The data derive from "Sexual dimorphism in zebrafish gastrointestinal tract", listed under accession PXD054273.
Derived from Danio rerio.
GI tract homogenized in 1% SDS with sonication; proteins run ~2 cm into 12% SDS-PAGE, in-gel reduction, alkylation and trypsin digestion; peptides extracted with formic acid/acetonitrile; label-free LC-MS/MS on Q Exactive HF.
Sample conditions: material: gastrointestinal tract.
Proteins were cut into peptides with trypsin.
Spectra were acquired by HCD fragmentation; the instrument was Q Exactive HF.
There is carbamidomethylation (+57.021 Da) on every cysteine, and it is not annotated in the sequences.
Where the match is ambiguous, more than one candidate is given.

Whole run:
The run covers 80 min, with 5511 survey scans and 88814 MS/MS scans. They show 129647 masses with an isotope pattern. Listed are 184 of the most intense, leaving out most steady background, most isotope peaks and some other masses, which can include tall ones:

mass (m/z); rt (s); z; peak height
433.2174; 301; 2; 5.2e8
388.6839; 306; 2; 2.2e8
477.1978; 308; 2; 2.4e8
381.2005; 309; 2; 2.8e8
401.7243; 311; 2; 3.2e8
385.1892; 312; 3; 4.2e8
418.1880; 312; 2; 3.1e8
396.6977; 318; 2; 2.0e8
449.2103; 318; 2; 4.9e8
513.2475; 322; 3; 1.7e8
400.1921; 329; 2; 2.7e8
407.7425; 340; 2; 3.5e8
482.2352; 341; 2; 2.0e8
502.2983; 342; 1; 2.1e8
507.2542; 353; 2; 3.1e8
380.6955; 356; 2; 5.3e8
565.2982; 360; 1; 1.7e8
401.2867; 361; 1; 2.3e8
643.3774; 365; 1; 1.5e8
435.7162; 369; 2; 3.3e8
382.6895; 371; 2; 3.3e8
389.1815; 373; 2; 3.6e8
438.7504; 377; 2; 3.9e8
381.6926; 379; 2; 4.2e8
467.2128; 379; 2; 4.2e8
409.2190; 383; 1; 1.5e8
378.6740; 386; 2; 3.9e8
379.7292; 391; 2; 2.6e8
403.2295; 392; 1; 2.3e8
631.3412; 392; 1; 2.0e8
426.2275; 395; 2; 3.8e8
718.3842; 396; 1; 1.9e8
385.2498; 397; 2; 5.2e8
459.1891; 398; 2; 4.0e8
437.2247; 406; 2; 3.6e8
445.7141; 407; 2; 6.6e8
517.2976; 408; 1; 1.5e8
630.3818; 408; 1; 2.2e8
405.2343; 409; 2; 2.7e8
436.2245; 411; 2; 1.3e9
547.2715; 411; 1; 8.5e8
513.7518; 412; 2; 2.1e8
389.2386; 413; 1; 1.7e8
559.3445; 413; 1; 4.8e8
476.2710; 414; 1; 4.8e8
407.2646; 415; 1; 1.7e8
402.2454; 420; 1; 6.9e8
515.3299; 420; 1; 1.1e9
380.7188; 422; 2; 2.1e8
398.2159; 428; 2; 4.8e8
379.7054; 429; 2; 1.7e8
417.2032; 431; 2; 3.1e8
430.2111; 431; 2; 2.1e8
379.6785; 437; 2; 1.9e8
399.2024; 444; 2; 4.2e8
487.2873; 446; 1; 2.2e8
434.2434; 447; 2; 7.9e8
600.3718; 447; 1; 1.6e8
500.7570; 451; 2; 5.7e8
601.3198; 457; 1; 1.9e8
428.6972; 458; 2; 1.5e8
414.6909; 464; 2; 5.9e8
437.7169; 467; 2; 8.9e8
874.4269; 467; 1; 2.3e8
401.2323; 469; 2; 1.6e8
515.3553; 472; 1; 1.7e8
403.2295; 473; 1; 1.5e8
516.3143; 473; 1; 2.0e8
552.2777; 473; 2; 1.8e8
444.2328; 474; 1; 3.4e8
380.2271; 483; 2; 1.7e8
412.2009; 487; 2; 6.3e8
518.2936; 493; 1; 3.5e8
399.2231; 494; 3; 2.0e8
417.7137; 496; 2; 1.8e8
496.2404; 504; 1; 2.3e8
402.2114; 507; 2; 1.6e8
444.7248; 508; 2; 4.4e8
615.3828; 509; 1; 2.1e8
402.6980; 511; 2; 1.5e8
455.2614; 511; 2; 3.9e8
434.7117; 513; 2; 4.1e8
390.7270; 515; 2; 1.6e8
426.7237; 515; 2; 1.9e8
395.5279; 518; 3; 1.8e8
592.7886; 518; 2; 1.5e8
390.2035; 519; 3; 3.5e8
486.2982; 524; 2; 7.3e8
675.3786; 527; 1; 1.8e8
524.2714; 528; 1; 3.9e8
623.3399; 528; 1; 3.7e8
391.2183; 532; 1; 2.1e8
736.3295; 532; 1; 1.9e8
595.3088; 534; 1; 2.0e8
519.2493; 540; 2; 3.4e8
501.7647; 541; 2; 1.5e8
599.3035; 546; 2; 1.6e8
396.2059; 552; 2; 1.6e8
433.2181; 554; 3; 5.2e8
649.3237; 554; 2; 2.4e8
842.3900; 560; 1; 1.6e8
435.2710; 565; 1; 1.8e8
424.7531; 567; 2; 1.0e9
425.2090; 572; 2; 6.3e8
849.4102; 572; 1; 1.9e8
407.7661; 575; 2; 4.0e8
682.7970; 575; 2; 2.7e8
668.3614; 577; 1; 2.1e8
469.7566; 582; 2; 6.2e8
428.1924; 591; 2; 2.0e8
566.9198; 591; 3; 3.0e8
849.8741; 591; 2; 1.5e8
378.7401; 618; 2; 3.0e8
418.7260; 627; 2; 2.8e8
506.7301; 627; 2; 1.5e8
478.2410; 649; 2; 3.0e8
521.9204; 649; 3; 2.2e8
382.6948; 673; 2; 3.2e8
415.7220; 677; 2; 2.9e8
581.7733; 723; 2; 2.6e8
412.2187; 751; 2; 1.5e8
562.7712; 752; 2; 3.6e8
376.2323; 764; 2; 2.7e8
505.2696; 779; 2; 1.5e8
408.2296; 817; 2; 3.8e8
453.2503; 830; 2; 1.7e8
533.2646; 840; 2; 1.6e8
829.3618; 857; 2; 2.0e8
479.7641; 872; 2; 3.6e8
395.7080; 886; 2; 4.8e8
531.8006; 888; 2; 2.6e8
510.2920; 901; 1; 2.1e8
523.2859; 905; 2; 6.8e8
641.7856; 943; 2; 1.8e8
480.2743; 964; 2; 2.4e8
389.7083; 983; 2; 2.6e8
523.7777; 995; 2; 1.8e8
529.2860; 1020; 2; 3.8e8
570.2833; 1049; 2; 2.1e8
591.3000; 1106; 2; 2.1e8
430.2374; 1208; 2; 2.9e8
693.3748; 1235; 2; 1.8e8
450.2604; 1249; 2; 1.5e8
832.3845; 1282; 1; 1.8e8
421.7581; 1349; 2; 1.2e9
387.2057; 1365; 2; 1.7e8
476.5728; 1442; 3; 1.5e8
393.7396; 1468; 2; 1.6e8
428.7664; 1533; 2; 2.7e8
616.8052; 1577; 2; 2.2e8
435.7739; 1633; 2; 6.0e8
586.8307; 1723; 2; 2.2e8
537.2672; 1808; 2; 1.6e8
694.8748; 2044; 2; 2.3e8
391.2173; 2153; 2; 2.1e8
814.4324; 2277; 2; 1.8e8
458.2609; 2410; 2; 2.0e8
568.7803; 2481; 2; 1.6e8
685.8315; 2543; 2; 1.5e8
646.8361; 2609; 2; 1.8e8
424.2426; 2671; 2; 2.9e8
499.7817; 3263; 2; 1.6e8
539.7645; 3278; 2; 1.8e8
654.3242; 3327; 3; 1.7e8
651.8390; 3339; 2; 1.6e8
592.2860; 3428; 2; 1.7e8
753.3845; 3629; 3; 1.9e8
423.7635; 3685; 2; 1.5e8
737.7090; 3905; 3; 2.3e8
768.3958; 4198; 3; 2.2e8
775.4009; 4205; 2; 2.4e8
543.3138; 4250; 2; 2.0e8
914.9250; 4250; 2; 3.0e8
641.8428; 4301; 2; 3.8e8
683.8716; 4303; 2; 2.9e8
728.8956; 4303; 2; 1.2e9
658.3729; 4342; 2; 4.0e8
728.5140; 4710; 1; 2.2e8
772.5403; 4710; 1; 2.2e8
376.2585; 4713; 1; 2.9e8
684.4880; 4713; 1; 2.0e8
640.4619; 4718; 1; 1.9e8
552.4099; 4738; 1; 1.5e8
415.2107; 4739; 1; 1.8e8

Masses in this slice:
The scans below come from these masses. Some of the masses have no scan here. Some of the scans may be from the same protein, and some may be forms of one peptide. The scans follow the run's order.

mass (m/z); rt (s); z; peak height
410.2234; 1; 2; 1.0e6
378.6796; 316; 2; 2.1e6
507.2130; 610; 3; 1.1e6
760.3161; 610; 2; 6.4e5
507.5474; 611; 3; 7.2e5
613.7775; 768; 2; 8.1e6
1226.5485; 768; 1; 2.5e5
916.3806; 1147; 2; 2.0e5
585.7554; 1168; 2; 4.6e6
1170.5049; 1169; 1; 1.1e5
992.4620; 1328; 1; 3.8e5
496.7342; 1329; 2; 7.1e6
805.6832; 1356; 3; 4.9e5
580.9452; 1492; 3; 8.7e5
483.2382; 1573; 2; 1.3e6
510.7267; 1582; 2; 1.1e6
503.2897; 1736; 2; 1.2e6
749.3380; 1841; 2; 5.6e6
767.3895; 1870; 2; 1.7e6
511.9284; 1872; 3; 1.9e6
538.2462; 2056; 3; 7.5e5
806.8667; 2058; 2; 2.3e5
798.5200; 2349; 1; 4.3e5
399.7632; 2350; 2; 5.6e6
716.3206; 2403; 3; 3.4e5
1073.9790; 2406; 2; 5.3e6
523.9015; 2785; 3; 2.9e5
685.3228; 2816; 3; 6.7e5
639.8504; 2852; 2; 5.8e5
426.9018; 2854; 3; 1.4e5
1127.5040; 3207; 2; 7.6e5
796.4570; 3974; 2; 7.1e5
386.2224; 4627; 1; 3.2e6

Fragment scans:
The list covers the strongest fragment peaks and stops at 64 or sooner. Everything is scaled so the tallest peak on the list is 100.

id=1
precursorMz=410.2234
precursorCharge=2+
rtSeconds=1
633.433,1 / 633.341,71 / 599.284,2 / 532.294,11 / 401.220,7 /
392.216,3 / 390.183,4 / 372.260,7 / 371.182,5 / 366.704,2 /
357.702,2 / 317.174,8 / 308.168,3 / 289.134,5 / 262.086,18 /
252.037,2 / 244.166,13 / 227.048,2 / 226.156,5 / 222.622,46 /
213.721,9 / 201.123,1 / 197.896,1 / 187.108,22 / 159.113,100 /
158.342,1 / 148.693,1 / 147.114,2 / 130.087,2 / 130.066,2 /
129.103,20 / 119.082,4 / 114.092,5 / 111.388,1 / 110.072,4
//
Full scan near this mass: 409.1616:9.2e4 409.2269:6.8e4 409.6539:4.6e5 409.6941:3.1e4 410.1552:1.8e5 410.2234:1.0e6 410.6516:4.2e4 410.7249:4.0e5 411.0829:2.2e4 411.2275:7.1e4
ID: SVTCKPK (secure)
Protein: Mucin-5B (muc2.1, A0AC58IXE6)
Matched peaks:
y1 147.11
y2 244.17
y3 372.26
y4 532.29
y5 633.34
y5^2+ 317.17
y6^2+ 366.70
b2 187.11
y1-H2O 129.10
y1-NH3 130.09
y2-H2O 226.16
y5-H2O^2+ 308.17
y6-H2O^2+ 357.70
a2 159.11
p-H2O^2+ 401.22
internal-VT 201.12
internal-TC 262.09
internal-CK 289.13
internal-TCK 390.18

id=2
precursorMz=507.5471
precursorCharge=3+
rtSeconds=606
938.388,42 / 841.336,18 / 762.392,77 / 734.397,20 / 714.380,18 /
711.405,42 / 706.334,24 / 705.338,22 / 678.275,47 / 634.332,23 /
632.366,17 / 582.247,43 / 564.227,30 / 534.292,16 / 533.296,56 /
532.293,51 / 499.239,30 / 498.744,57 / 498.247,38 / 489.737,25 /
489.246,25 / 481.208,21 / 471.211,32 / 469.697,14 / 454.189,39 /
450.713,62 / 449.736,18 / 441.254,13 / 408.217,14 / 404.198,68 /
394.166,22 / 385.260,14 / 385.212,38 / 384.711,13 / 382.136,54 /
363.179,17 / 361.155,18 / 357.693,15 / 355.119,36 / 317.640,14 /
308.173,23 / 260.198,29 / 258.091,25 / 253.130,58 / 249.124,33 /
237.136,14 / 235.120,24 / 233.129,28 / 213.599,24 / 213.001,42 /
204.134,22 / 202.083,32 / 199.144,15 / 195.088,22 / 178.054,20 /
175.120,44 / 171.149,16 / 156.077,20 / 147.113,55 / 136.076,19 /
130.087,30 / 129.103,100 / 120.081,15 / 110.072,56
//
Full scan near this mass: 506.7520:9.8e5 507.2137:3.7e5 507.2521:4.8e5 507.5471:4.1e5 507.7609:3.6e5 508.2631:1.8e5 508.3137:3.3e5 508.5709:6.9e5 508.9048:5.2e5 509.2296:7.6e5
ID: GHCVQPYNCPCK picked at isotope +1 (secure)
Protein: Mucin-5B (muc2.1, A0AC58IXE6)
Matched peaks:
y1 147.11
y3 404.20
y4 564.23
y5 678.28
y6 841.34
y7 938.39
y7^2+ 469.70
b2 195.09
b3 355.12
b4 454.19
b5 582.25
y1-H2O 129.10
y1-NH3 130.09
Imm-H 110.07
Imm-Y 136.08

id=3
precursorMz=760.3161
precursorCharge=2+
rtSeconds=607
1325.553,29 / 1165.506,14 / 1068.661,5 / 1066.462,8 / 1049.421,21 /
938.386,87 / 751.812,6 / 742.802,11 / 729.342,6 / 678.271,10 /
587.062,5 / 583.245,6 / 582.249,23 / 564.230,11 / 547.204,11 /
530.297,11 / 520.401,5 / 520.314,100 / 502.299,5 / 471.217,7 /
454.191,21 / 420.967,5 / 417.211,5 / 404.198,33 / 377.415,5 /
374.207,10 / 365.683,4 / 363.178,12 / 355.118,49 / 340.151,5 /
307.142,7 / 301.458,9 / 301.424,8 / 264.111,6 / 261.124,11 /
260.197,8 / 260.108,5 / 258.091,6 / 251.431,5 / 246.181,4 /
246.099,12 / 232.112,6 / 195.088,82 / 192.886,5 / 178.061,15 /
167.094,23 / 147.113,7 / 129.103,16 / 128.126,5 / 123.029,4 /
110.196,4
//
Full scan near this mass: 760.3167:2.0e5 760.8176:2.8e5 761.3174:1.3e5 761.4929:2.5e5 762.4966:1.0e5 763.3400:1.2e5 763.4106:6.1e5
ID: GHCVQPYNCPCK (secure)
Protein: Mucin-5B (muc2.1, A0AC58IXE6)
Matched peaks:
y1 147.11
y2 307.14
y3 404.20
y4 564.23
y5 678.27
y7 938.39
y8 1066.46
y9 1165.51
y10 1325.55
b2 195.09
b3 355.12
b4 454.19
b5 582.25
b6^2+ 340.15
y1-H2O 129.10
y4-NH3 547.20
y8-NH3 1049.42
a2 167.09
p-NH3^2+ 751.81
internal-CV-CO 232.11
internal-CP 258.09
internal-CV 260.11
internal-PY 261.12

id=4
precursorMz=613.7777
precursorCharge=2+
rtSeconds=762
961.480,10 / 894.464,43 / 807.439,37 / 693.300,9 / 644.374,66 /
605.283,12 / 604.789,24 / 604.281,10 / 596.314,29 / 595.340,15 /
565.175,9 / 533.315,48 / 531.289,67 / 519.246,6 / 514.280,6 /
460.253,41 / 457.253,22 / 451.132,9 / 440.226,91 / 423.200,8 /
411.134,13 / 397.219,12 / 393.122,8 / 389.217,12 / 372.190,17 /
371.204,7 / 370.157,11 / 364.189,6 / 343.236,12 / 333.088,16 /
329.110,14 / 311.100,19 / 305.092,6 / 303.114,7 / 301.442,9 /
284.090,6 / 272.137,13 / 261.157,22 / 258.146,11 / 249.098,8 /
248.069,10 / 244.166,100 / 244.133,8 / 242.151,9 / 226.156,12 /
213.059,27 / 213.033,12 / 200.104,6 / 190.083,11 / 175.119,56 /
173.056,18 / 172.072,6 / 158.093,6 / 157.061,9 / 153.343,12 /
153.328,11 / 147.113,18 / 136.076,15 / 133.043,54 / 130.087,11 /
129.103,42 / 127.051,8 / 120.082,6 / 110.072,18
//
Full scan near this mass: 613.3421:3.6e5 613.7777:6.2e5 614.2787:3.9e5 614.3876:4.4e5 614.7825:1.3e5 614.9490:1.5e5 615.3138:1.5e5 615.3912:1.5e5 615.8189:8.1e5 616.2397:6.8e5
ID: GDCSYIAAQNK (secure)
Protein: Mucin-5B (muc2.1, A0AC58IXE6)
Matched peaks:
y1 147.11
y2 261.16
y3 389.22
y4 460.25
y5 531.29
y6 644.37
y7 807.44
y8 894.46
b2 173.06
b3 333.09
y1-H2O 129.10
y1-NH3 130.09
y2-NH3 244.13
y3-H2O 371.20
y3-NH3 372.19
y9-NH3^2+ 519.25
b5-H2O 565.18
a3 305.09
internal-SYI 364.19
internal-CSY-H2O 393.12
internal-CSY 411.13
Imm-C(cam) 133.04
Imm-Y 136.08

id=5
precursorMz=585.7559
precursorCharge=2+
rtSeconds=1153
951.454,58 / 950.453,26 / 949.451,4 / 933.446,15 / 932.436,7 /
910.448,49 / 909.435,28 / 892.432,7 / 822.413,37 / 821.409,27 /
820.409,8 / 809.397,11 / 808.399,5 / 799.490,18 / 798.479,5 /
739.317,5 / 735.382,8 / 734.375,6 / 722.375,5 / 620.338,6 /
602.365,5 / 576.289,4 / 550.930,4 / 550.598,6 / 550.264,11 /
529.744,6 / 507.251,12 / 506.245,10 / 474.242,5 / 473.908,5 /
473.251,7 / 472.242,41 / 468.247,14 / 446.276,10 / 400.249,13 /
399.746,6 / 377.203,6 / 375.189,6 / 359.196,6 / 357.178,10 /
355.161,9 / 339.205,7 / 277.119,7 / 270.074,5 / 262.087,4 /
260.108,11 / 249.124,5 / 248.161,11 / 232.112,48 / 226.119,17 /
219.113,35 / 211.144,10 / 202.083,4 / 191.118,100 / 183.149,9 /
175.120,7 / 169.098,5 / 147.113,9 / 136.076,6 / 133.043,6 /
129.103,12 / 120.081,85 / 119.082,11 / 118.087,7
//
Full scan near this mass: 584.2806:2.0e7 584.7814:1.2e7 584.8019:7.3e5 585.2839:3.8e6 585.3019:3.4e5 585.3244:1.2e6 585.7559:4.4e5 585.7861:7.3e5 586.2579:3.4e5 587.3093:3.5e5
ID: TCGLCGNFNK (probable)
Protein: Mucin-5B (muc2.1, A0AC58IXE6)
Matched peaks:
y1 147.11
y6 739.32
y8 909.44
b2 262.09
y1-H2O 129.10
Imm-F 120.08
Imm-C(cam) 133.04
Looks chimeric with: AFESNIEETK (2+), giving b2 219.11, y2 248.16, y3 377.20, y4 506.25, y7 820.41, y8 949.45

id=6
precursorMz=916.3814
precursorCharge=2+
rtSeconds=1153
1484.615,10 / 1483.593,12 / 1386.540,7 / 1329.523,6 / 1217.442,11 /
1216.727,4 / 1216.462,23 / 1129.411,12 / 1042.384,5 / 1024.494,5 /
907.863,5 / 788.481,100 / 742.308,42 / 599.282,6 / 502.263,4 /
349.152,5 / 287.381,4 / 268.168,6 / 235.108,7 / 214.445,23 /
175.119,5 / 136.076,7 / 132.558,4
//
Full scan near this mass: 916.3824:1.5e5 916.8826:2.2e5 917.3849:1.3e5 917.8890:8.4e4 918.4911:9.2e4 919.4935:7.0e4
ID: YANPGLSSCSCCQATR (secure)
Protein: Mucin-5B (muc2.1, A0AC58IXE6)
Matched peaks:
y1 175.12
y8 1042.38
y9 1129.41
y10 1216.46
y11 1329.52
y12 1386.54
y13 1483.59
y13^2+ 742.31
b2 235.11
b3 349.15
b6-NH3 599.28
p-NH3^2+ 907.86
internal-PGL 268.17
Imm-Y 136.08

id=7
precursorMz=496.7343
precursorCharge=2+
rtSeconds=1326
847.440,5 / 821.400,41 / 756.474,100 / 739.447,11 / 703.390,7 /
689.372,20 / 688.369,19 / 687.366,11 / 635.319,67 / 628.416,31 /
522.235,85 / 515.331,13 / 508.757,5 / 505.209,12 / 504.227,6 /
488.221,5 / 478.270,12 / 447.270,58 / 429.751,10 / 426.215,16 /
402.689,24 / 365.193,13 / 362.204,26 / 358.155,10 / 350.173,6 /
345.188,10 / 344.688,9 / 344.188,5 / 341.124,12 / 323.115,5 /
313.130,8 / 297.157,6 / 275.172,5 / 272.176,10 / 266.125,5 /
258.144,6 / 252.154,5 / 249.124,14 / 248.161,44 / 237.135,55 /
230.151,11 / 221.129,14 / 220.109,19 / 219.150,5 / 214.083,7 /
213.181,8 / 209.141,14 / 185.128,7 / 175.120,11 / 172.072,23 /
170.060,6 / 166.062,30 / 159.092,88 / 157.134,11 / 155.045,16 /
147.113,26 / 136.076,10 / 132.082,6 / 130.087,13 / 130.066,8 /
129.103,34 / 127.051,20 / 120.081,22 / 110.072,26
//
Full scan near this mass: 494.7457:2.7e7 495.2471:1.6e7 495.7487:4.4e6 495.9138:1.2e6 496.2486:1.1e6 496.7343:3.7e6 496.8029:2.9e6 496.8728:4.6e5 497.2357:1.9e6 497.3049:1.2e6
ID: GNWLCSQK (secure)
Protein: Mucin-5B (muc2.1, A0AC58IXE6)
Matched peaks:
y1 147.11
y2 275.17
y3 362.20
y4 522.24
y5 635.32
y6 821.40
b2 172.07
b3 358.16
y1-H2O 129.10
y1-NH3 130.09
y2-NH3 258.14
y4-H2O 504.23
y4-NH3 505.21
y6-NH3^2+ 402.69
b2-NH3 155.05
b3-NH3 341.12
p-NH3^2+ 488.22
Imm-W 159.09

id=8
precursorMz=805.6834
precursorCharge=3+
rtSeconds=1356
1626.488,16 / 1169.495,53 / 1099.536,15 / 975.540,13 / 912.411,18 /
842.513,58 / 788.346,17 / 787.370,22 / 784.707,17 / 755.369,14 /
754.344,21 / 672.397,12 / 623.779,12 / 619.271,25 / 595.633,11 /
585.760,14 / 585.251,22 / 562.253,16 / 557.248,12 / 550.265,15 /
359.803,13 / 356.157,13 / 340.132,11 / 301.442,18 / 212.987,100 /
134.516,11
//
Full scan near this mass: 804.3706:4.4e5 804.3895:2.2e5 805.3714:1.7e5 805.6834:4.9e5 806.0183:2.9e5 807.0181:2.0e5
ID: TGNFHVVTENM[Oxidation]PCGTTGTTCSK (probable)
Protein: Mucin-5B (muc2.1, A0AC58IXE6)
Matched peaks:
y7 754.34
y9 912.41
y11 1169.50
y11^2+ 585.25
b5 557.25
b10^2+ 550.27
b11^2+ 623.78

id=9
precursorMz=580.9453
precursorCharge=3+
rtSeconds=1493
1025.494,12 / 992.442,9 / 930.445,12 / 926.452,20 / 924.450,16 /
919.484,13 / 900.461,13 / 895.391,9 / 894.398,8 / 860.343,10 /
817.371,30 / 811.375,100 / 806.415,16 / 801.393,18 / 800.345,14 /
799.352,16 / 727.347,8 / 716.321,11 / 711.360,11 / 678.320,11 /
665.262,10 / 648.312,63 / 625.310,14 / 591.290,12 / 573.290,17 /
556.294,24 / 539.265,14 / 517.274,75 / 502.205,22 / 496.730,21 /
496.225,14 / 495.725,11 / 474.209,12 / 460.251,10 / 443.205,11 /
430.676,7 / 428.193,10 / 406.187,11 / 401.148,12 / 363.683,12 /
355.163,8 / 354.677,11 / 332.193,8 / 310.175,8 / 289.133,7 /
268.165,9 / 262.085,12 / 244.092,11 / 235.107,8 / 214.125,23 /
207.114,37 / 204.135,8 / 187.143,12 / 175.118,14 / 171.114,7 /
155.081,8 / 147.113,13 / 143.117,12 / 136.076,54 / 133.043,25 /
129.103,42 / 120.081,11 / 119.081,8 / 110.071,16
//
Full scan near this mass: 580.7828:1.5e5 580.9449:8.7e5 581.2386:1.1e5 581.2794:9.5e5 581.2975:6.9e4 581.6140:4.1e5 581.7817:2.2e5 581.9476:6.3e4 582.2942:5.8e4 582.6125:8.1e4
ID: KCPGICTIYGSGHYK (secure)
Protein: Mucin-5B (muc2.1, A0AC58IXE6)
Matched peaks:
y1 147.11
y2 310.18
y5 591.29
y6 648.31
y7 811.38
y7^2+ 406.19
y8 924.45
y9 1025.49
y12^2+ 678.32
b2 289.13
b4 443.21
b5 556.29
b6 716.32
b7 817.37
b8 930.45
y1-H2O 129.10
b5-NH3 539.27
b7-H2O 799.35
b7-NH3 800.35
internal-GI-CO 143.12
internal-PG 155.08
internal-GI 171.11
internal-CT 262.09
internal-PGI 268.17
internal-CPGI 428.19
Imm-H 110.07
Imm-C(cam) 133.04
Imm-Y 136.08

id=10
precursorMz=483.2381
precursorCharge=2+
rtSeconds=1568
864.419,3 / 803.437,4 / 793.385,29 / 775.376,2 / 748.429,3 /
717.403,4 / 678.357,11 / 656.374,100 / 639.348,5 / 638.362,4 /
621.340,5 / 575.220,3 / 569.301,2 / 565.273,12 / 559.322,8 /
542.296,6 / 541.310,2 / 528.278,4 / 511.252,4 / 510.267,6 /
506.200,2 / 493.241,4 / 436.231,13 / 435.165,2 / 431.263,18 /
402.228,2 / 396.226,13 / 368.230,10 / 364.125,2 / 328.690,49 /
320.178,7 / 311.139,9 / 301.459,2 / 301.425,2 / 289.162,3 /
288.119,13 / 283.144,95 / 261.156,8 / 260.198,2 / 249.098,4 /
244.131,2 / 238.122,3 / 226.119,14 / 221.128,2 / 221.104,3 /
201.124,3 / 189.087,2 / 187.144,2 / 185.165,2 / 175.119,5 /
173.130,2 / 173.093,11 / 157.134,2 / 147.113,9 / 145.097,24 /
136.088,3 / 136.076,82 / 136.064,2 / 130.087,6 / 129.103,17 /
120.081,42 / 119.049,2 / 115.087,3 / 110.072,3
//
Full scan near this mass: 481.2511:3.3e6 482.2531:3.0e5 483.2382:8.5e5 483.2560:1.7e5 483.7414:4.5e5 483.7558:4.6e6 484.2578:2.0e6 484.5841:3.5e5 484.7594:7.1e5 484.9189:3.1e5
ID: TADLEFGGR (secure)
Protein: Delta(14)-sterol reductase LBR (lbr, A0A8M9PP65)
Matched peaks:
y1 175.12
y3 289.16
y4 436.23
y5 565.27
y6 678.36
y7 793.39
y8 864.42
b2 173.09
b3 288.12
y7-H2O 775.38
a2 145.10
Imm-F 120.08
Looks chimeric with: YFPQGINK (2+), giving y1 147.11, y2 261.16, b2 311.14, y4 431.26, y5 559.32, y6 656.37, y7 803.44

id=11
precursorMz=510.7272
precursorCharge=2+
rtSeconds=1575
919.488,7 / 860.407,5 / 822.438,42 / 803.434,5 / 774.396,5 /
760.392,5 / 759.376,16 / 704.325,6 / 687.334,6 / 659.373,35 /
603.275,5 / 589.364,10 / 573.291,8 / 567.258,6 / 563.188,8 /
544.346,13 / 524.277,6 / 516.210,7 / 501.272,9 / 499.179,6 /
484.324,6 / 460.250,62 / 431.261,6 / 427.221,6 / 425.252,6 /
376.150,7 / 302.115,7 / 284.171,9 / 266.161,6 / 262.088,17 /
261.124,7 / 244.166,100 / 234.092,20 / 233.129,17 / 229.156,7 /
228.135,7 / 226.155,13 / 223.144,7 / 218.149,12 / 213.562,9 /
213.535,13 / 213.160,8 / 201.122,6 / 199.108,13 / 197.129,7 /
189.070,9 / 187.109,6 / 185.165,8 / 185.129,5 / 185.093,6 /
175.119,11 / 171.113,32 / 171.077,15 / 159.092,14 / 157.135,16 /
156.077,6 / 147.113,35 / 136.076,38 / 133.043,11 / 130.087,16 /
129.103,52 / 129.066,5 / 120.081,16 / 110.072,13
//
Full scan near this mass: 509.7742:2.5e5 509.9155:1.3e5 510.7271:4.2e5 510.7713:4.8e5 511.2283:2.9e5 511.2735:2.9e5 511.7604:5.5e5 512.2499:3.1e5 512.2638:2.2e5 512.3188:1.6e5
ID: CTWDVDPK (secure)
Protein: Mucin-5B (muc2.1, A0AC58IXE6)
Matched peaks:
y1 147.11
y2 244.17
y5 573.29
y6 759.38
y7 860.41
b2 262.09
b4 563.19
y1-H2O 129.10
y1-NH3 130.09
y2-H2O 226.16
a1 133.04
a2 234.09
internal-WDVD 516.21
Imm-W 159.09
Looks chimeric with: TPYDINVAK (2+), giving b2 199.11, y2 218.15, y4 431.26, y5 544.35, y6 659.37, b6 704.33, y7 822.44, y8 919.49

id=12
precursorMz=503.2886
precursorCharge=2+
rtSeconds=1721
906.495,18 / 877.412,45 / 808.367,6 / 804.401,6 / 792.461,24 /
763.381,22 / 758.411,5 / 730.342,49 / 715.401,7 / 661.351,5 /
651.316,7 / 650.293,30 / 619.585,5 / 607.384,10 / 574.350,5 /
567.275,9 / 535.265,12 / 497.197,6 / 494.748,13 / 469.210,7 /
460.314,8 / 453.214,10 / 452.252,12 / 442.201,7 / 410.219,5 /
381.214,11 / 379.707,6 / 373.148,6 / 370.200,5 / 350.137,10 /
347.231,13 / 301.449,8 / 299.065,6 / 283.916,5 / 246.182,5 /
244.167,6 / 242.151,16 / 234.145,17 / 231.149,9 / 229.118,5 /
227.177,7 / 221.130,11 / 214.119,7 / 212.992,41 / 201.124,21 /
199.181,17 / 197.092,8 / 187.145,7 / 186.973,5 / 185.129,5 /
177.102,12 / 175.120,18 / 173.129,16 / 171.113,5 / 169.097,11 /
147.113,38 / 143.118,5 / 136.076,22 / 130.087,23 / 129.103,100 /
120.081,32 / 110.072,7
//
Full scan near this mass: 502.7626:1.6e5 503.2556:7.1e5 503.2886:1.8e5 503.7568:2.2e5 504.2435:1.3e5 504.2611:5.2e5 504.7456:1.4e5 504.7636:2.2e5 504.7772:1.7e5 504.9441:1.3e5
ID: VNGQFITVK (secure)
Protein: Mucin-5B (muc2.1, A0AC58IXE6)
Matched peaks:
y1 147.11
y2 246.18
y3 347.23
y4 460.31
y5 607.38
y7 792.46
b2 214.12
y1-H2O 129.10
y1-NH3 130.09
b2-NH3 197.09
Imm-F 120.08

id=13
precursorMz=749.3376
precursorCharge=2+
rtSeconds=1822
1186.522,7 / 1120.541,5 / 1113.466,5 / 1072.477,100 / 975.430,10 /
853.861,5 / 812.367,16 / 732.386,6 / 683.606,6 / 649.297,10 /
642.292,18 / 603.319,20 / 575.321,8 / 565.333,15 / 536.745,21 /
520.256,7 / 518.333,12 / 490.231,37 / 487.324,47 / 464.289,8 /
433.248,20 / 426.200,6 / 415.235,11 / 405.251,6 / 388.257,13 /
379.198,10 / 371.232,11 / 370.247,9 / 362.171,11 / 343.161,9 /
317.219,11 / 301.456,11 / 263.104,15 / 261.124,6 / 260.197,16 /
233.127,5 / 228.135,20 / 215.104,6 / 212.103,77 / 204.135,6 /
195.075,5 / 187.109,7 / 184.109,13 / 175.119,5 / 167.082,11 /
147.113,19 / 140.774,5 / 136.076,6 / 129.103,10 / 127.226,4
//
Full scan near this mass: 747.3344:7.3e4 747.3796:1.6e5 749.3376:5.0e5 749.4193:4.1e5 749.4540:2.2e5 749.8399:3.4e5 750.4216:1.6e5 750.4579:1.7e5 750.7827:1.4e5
ID: VDPNPYYENCVK (secure)
Protein: Mucin-5B (muc2.1, A0AC58IXE6)
Matched peaks:
y1 147.11
y4 520.26
y5 649.30
y6 812.37
y7 975.43
y8 1072.48
y8^2+ 536.75
y9 1186.52
y10^2+ 642.29
b2 215.10
b4 426.20
y1-H2O 129.10
a2 187.11
Imm-Y 136.08

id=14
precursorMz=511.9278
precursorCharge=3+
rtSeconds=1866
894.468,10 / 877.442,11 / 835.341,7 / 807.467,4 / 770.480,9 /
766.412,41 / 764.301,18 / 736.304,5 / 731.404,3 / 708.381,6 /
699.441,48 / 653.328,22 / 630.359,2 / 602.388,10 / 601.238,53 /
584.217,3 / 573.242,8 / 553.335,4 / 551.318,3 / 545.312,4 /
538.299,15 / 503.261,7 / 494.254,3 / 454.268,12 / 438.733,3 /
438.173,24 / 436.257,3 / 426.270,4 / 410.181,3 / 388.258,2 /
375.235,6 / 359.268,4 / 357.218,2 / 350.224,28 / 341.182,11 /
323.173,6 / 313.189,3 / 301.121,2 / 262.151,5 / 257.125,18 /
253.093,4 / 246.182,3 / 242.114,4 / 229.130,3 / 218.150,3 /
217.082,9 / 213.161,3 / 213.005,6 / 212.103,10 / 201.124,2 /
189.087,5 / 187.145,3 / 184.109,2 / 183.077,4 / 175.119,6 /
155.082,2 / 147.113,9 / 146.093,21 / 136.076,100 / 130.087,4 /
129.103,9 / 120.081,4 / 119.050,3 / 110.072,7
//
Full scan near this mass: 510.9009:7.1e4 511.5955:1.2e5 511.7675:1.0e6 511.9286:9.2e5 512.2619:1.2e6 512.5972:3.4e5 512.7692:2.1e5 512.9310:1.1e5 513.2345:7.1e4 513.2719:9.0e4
ID: HDGQYYAPGSVIVK (secure)
Protein: Mucin-5B (muc2.1, A0AC58IXE6)
Matched peaks:
y1 147.11
y2 246.18
y3 359.27
y6 602.39
y7 699.44
y7^2+ 350.22
y8 770.48
b2 253.09
b4 438.17
b5 601.24
b5^2+ 301.12
b6 764.30
b7 835.34
y1-H2O 129.10
y1-NH3 130.09
b5-NH3 584.22
a4 410.18
a5 573.24
a6 736.30
internal-PG 155.08
internal-VI 213.16
internal-PGS 242.11
internal-PGSV 341.18
internal-PGSVI 454.27
internal-PGSVIV 553.34
Imm-H 110.07
Imm-Y 136.08

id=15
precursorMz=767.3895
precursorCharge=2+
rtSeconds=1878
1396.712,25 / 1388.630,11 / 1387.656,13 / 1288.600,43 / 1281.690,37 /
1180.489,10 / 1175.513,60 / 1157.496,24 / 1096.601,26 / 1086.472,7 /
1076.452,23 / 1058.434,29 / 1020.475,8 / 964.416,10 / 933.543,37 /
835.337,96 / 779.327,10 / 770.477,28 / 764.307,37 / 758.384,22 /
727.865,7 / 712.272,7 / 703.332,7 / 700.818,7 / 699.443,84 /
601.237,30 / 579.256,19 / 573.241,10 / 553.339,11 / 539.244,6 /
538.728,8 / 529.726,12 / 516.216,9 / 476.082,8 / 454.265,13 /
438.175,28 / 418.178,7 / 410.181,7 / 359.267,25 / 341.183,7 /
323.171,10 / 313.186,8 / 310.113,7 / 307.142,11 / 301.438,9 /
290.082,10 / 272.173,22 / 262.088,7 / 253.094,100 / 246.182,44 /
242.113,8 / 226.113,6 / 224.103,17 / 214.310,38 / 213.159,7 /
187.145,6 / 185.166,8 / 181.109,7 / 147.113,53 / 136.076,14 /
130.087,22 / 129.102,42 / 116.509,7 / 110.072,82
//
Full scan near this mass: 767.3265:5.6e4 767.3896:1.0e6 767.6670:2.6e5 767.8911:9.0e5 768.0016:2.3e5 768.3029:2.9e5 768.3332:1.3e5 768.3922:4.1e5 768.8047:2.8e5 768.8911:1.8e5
Same neutral mass as scan 14, in a different charge state and at about the same time. Recurring here: that scan's b5, b6, b7, y1, y2, y3, y7 and y8.
ID: HDGQYYAPGSVIVK (secure)
Protein: Mucin-5B (muc2.1, A0AC58IXE6)
Matched peaks:
y1 147.11
y2 246.18
y3 359.27
y7 699.44
y8 770.48
y9 933.54
y10 1096.60
y12 1281.69
y13 1396.71
b2 253.09
b3 310.11
b4 438.18
b5 601.24
b6 764.31
b7 835.34
b7^2+ 418.18
b10 1076.45
b10^2+ 538.73
b11 1175.51
b12 1288.60
b13 1387.66
y1-H2O 129.10
y1-NH3 130.09
b10-H2O 1058.43
b10-H2O^2+ 529.73
b11-H2O 1157.50
b11-H2O^2+ 579.26
a4 410.18
a5 573.24
p-H2O^2+ 758.38
internal-VI-CO 185.17
internal-VI 213.16
internal-PGS-H2O 224.10
internal-PGS 242.11
internal-PGSV 341.18
internal-PGSVI 454.27
internal-PGSVIV 553.34
Imm-H 110.07
Imm-Y 136.08

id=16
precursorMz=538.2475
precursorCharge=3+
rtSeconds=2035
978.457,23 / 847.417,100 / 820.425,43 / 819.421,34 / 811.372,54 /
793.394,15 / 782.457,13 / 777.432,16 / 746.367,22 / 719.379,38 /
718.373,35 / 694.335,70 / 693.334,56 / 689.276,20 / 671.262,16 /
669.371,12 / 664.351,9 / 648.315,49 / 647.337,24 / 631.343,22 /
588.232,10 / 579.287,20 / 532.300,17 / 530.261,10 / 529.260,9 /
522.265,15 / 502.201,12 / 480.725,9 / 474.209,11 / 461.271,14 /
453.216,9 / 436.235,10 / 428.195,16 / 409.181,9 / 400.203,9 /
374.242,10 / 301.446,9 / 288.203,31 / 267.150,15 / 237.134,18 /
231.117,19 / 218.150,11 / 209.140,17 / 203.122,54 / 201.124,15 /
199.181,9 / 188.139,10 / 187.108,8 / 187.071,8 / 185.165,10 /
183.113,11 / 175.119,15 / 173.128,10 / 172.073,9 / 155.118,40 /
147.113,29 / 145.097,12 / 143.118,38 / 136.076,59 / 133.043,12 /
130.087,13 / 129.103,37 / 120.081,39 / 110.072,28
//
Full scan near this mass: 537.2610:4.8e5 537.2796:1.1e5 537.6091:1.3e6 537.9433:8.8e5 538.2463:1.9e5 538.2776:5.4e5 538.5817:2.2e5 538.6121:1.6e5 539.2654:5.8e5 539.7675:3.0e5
Compared with scan 9, this peptide measures about 128.09 Da lighter. Recurring here: scan 9's y1, y6 and y7. Moved by the same mass: that scan's b5 to 428.20 (b4 here), b6 to 588.23 (b5 here), b7 to 689.28 (b6 here).
ID: CPGICTIYGSGHYK (probable)
Protein: Mucin-5B (muc2.1, A0AC58IXE6)
Matched peaks:
y1 147.11
y6 648.32
y7 811.37
b4 428.20
b5 588.23
b6 689.28
y1-H2O 129.10
y1-NH3 130.09
b6-H2O 671.26
a1 133.04
a4 400.20
Imm-H 110.07
Imm-Y 136.08
Looks chimeric with: HVGDLGNVTADASGVAK (3+), giving y2 218.15, b2 237.13, y4 374.24, b4 409.18, y5 461.27, b5 522.27, b6 579.29, y7 647.34, b7 693.33, y8 718.37, y9 819.42

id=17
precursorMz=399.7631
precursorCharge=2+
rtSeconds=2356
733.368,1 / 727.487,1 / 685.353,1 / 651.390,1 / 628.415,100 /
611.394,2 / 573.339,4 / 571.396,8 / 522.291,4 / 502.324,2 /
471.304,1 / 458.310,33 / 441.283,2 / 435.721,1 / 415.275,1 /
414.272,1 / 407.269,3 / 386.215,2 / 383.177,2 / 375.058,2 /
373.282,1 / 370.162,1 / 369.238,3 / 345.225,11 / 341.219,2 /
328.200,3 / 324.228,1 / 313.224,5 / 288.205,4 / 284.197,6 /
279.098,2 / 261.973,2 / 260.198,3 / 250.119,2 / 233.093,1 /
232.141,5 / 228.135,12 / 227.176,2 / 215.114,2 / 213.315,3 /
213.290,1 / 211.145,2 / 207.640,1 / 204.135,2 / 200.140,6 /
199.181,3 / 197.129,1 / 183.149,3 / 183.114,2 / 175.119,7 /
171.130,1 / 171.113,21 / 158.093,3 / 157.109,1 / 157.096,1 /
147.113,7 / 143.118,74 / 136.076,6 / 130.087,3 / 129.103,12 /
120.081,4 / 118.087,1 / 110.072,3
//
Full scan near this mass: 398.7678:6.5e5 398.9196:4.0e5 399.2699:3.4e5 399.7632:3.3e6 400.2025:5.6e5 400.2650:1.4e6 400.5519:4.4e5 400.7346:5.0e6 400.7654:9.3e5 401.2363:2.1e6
ID: AVGILLGR (secure)
Protein: Mucin-5B (muc2.1, A0AC58IXE6)
Matched peaks:
y1 175.12
y2 232.14
y3 345.23
y4 458.31
y5 571.40
y6 628.42
y7 727.49
b2 171.11
b3 228.14
b4 341.22
y1-H2O 157.11
y1-NH3 158.09
y2-NH3 215.11
y3-NH3 328.20
y4-NH3 441.28
y6-NH3 611.39
a2 143.12
a3 200.14
a4 313.22
internal-VG-CO 129.10
internal-VG 157.10
internal-IL-CO 199.18
internal-IL 227.18
internal-GIL 284.20

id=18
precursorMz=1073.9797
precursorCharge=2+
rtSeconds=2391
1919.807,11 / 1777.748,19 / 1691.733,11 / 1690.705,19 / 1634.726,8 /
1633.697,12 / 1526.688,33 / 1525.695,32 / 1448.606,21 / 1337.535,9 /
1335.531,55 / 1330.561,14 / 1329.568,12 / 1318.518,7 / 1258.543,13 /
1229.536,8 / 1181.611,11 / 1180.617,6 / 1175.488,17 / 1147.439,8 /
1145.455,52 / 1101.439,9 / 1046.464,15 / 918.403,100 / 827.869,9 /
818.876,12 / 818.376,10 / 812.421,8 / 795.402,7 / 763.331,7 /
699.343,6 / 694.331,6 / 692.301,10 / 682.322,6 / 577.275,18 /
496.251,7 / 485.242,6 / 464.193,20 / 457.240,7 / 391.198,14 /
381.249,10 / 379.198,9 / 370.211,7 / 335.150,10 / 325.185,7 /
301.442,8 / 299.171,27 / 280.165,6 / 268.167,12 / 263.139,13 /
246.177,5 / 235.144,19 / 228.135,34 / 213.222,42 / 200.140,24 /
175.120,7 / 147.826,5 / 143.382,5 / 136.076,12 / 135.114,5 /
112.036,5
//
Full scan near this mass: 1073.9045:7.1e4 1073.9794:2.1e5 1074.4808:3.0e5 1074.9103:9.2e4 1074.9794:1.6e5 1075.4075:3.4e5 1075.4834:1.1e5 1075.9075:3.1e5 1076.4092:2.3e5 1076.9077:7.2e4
ID: NIAASGGQICEQPEDIECR (secure)
Protein: Mucin-5B (muc2.1, A0AC58IXE6)
Matched peaks:
y1 175.12
y2 335.15
y3 464.19
y4 577.28
y5 692.30
y7 918.40
y8 1046.46
y9 1175.49
y10 1335.53
y11 1448.61
y13 1633.70
y14 1690.71
y15 1777.75
y17 1919.81
b2 228.14
b3 299.17
b4 370.21
b5 457.24
b8 699.34
b9 812.42
b12 1229.54
y10-NH3 1318.52
b6-H2O 496.25
b8-NH3 682.32
b9-NH3 795.40
a2 200.14

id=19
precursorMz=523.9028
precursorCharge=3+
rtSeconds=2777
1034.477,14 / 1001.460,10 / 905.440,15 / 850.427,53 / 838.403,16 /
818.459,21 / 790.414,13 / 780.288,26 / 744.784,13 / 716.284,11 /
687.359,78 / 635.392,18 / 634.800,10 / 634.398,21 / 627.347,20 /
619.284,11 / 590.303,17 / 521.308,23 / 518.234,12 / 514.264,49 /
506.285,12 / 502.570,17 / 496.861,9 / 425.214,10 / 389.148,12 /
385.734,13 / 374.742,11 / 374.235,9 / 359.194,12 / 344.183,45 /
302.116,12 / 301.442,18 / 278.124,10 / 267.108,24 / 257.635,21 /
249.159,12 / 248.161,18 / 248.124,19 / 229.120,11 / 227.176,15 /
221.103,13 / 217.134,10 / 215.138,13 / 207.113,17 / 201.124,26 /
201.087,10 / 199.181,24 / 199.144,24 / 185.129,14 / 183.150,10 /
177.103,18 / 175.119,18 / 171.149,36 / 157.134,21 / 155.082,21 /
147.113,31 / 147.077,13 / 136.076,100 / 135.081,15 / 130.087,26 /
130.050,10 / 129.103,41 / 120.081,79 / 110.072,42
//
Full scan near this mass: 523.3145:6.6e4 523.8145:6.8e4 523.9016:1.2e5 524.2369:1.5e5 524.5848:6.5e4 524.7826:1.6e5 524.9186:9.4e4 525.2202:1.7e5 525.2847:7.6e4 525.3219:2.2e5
ID: PGM[Oxidation]SFEDYIHETK (probable); else P[Oxidation]GMSFEDYIHETK (outside chance)
Protein: Mucin-5B (muc2.1, A0AC58IXE6)
Matched peaks under the best match:
y1 147.11
y2 248.16
y4 514.26
y4^2+ 257.64
y5 627.35
y6 790.41
y7 905.44
y8 1034.48
y10^2+ 634.80
b2 155.08
b3 302.12
b4 389.15
b7 780.29
y1-H2O 129.10
y1-NH3 130.09
y3-H2O 359.19
p-CH4SO^3+ 502.57
Imm-H 110.07
Imm-F 120.08
Imm-Y 136.08

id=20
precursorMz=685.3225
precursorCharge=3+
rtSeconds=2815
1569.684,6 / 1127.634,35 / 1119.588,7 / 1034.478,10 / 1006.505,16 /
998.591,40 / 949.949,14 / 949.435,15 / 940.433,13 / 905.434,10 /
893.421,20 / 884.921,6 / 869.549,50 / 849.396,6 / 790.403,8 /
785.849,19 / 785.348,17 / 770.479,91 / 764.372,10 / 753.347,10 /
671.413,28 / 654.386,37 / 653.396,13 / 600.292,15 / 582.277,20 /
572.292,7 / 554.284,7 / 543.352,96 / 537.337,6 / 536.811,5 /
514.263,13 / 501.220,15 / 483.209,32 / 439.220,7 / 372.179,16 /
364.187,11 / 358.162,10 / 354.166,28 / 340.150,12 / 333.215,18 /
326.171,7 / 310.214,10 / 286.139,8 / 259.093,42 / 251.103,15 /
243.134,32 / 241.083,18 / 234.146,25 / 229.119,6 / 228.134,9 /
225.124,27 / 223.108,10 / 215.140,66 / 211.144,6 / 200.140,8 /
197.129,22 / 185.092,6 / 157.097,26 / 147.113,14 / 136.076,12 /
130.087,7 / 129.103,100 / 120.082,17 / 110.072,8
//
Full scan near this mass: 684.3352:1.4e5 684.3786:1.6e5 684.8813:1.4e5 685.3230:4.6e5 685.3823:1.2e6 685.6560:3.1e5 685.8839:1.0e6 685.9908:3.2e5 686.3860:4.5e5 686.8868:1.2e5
Against scan 19, the neutral mass is about 484.26 Da heavier. Shared peaks include scan 19's y1, y4, y6, y7 and y8.
ID: GVEAKPGM[Oxidation]SFEDYIHETK (secure)
Protein: Mucin-5B (muc2.1, A0AC58IXE6)
Matched peaks:
y1 147.11
y4 514.26
y6 790.40
y7 905.43
y8 1034.48
y13 1569.68
y13^2+ 785.35
y14^2+ 849.40
y15^2+ 884.92
y16^2+ 949.44
b2 157.10
b3 286.14
y1-NH3 130.09
y9-H2O^2+ 582.28
y13-CH4SO^2+ 753.35
y16-H2O^2+ 940.43
a2 129.10
Imm-H 110.07
Imm-F 120.08
Imm-Y 136.08
y13^2+ M+1 785.85
Looks chimeric with: ELEEVVQPIVSK (2+), giving y2 234.15, b2 243.13, y3 333.22, b3 372.18, b4 501.22, y5 543.35, b5 600.29, y6 671.41, y7 770.48, y8 869.55, y9 998.59, y10 1127.63

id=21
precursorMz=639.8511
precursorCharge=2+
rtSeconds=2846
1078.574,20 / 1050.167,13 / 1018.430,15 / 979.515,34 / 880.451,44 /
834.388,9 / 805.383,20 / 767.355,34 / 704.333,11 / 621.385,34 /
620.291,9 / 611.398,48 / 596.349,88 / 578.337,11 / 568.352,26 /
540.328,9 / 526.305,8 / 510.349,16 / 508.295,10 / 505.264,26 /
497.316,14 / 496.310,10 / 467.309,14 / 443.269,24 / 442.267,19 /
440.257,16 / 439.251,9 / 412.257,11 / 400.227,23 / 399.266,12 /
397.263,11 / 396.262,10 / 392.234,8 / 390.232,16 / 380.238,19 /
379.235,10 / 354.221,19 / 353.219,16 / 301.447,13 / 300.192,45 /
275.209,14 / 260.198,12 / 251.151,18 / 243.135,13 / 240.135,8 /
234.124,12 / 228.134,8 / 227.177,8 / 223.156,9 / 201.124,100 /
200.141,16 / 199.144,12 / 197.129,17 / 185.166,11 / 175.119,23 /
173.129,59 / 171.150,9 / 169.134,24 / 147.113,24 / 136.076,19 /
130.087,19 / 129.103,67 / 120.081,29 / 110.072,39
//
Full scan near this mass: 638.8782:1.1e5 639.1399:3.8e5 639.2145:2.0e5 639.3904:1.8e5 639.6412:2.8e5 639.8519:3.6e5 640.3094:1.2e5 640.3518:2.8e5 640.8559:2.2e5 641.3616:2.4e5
ID: SIVVLFDN[Deamidated]DKK (secure)
Protein: Mucin-5B (muc2.1, A0AC58IXE6)
Matched peaks:
y1 147.11
y2 275.21
y3 390.23
y4 505.26
y5 620.29
y6 767.36
y7 880.45
y8 979.52
y9 1078.57
b2 201.12
b3 300.19
b4 399.27
y1-H2O 129.10
y1-NH3 130.09
a2 173.13
Imm-F 120.08

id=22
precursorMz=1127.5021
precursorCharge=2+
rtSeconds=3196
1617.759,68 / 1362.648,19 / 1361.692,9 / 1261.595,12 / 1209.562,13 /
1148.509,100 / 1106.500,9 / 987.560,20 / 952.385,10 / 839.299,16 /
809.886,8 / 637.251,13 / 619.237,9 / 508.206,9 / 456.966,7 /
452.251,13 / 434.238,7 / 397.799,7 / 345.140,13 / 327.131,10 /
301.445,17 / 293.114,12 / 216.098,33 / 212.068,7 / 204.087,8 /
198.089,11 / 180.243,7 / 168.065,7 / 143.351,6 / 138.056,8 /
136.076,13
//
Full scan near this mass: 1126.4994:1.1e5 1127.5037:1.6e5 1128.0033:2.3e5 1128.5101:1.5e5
ID: NTEYEPGTTIPVIDCQECK (secure)
Protein: Mucin-5B (muc2.1, A0AC58IXE6)
Matched peaks:
y6 839.30
y7 952.39
y9 1148.51
y10 1261.60
y11 1362.65
y14 1617.76
b2 216.10
b3 345.14
b4 508.21
b5 637.25
b10 1106.50
b2-H2O 198.09
b3-H2O 327.13
b5-H2O 619.24
internal-EY 293.11
Imm-Y 136.08

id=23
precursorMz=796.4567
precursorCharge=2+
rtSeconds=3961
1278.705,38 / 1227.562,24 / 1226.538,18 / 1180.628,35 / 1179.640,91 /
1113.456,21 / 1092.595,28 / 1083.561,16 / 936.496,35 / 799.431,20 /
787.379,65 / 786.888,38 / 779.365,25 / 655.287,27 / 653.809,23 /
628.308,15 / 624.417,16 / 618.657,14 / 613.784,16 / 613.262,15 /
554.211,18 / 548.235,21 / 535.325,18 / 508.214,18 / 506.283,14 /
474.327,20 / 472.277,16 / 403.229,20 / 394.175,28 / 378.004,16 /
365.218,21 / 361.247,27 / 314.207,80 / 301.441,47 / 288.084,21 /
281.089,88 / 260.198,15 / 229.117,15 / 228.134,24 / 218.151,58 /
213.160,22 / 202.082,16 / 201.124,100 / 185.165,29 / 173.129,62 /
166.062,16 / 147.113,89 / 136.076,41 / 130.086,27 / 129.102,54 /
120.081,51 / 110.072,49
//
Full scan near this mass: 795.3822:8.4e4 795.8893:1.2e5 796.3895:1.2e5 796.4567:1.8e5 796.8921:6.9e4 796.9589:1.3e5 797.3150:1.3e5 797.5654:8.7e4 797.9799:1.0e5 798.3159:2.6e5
ID: SIIVSYNNQVITLK (secure)
Protein: Mucin-5B (muc2.1, A0AC58IXE6)
Matched peaks:
y1 147.11
y2 260.20
y3 361.25
y4 474.33
y9 1092.60
y10 1179.64
y11 1278.71
b2 201.12
b3 314.21
y1-H2O 129.10
y1-NH3 130.09
a2 173.13
Imm-Y 136.08

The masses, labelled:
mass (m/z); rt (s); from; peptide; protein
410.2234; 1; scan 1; SVTCKPK; muc2.1
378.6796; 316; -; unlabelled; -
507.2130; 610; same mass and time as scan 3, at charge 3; GHCVQPYNCPCK; muc2.1
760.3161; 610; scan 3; GHCVQPYNCPCK; muc2.1
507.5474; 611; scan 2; GHCVQPYNCPCK picked at isotope +1; muc2.1
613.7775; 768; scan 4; GDCSYIAAQNK; muc2.1
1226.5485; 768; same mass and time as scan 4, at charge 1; GDCSYIAAQNK; muc2.1
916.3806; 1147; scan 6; YANPGLSSCSCCQATR; muc2.1
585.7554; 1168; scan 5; TCGLCGNFNK; muc2.1
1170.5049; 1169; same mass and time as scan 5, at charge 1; TCGLCGNFNK; muc2.1
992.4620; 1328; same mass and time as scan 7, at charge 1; GNWLCSQK; muc2.1
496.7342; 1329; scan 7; GNWLCSQK; muc2.1
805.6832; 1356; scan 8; TGNFHVVTENM[Oxidation]PCGTTGTTCSK; muc2.1
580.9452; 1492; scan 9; KCPGICTIYGSGHYK; muc2.1
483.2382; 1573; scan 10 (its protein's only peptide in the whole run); TADLEFGGR; lbr (rests on one peptide)
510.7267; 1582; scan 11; CTWDVDPK; muc2.1
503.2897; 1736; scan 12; VNGQFITVK; muc2.1
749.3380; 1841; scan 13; VDPNPYYENCVK; muc2.1
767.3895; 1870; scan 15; HDGQYYAPGSVIVK; muc2.1
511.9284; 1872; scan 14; HDGQYYAPGSVIVK; muc2.1
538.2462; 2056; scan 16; CPGICTIYGSGHYK; muc2.1
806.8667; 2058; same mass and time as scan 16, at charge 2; CPGICTIYGSGHYK; muc2.1
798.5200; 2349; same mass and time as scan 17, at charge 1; AVGILLGR; muc2.1
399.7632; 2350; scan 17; AVGILLGR; muc2.1
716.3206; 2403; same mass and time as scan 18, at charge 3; NIAASGGQICEQPEDIECR; muc2.1
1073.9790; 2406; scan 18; NIAASGGQICEQPEDIECR; muc2.1
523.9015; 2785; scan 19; PGM[Oxidation]SFEDYIHETK (site uncertain); muc2.1
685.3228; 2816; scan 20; GVEAKPGM[Oxidation]SFEDYIHETK; muc2.1
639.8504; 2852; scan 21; SIVVLFDN[Deamidated]DKK; muc2.1
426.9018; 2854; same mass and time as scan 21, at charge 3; SIVVLFDN[Deamidated]DKK; muc2.1
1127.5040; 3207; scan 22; NTEYEPGTTIPVIDCQECK; muc2.1
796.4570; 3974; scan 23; SIIVSYNNQVITLK; muc2.1
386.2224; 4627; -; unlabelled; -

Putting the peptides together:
- Scans 1, 2, 3, 4, 5, 6, 7, 8, 9, 11, 12, 13, 14, 15, 16, 17, 18, 19, 20, 21, 22 and 23: 20 peptides of Mucin-5B (muc2.1, A0AC58IXE6). These scans cover residues 448-458, 526-535, 814-839, 849-871, 882-892, 897-926, 1066-1077, 1413-1449, 2676-2689, 2978-2984, 3062-3088, 3159-3167 and 3238-3253 of its 3308 residues.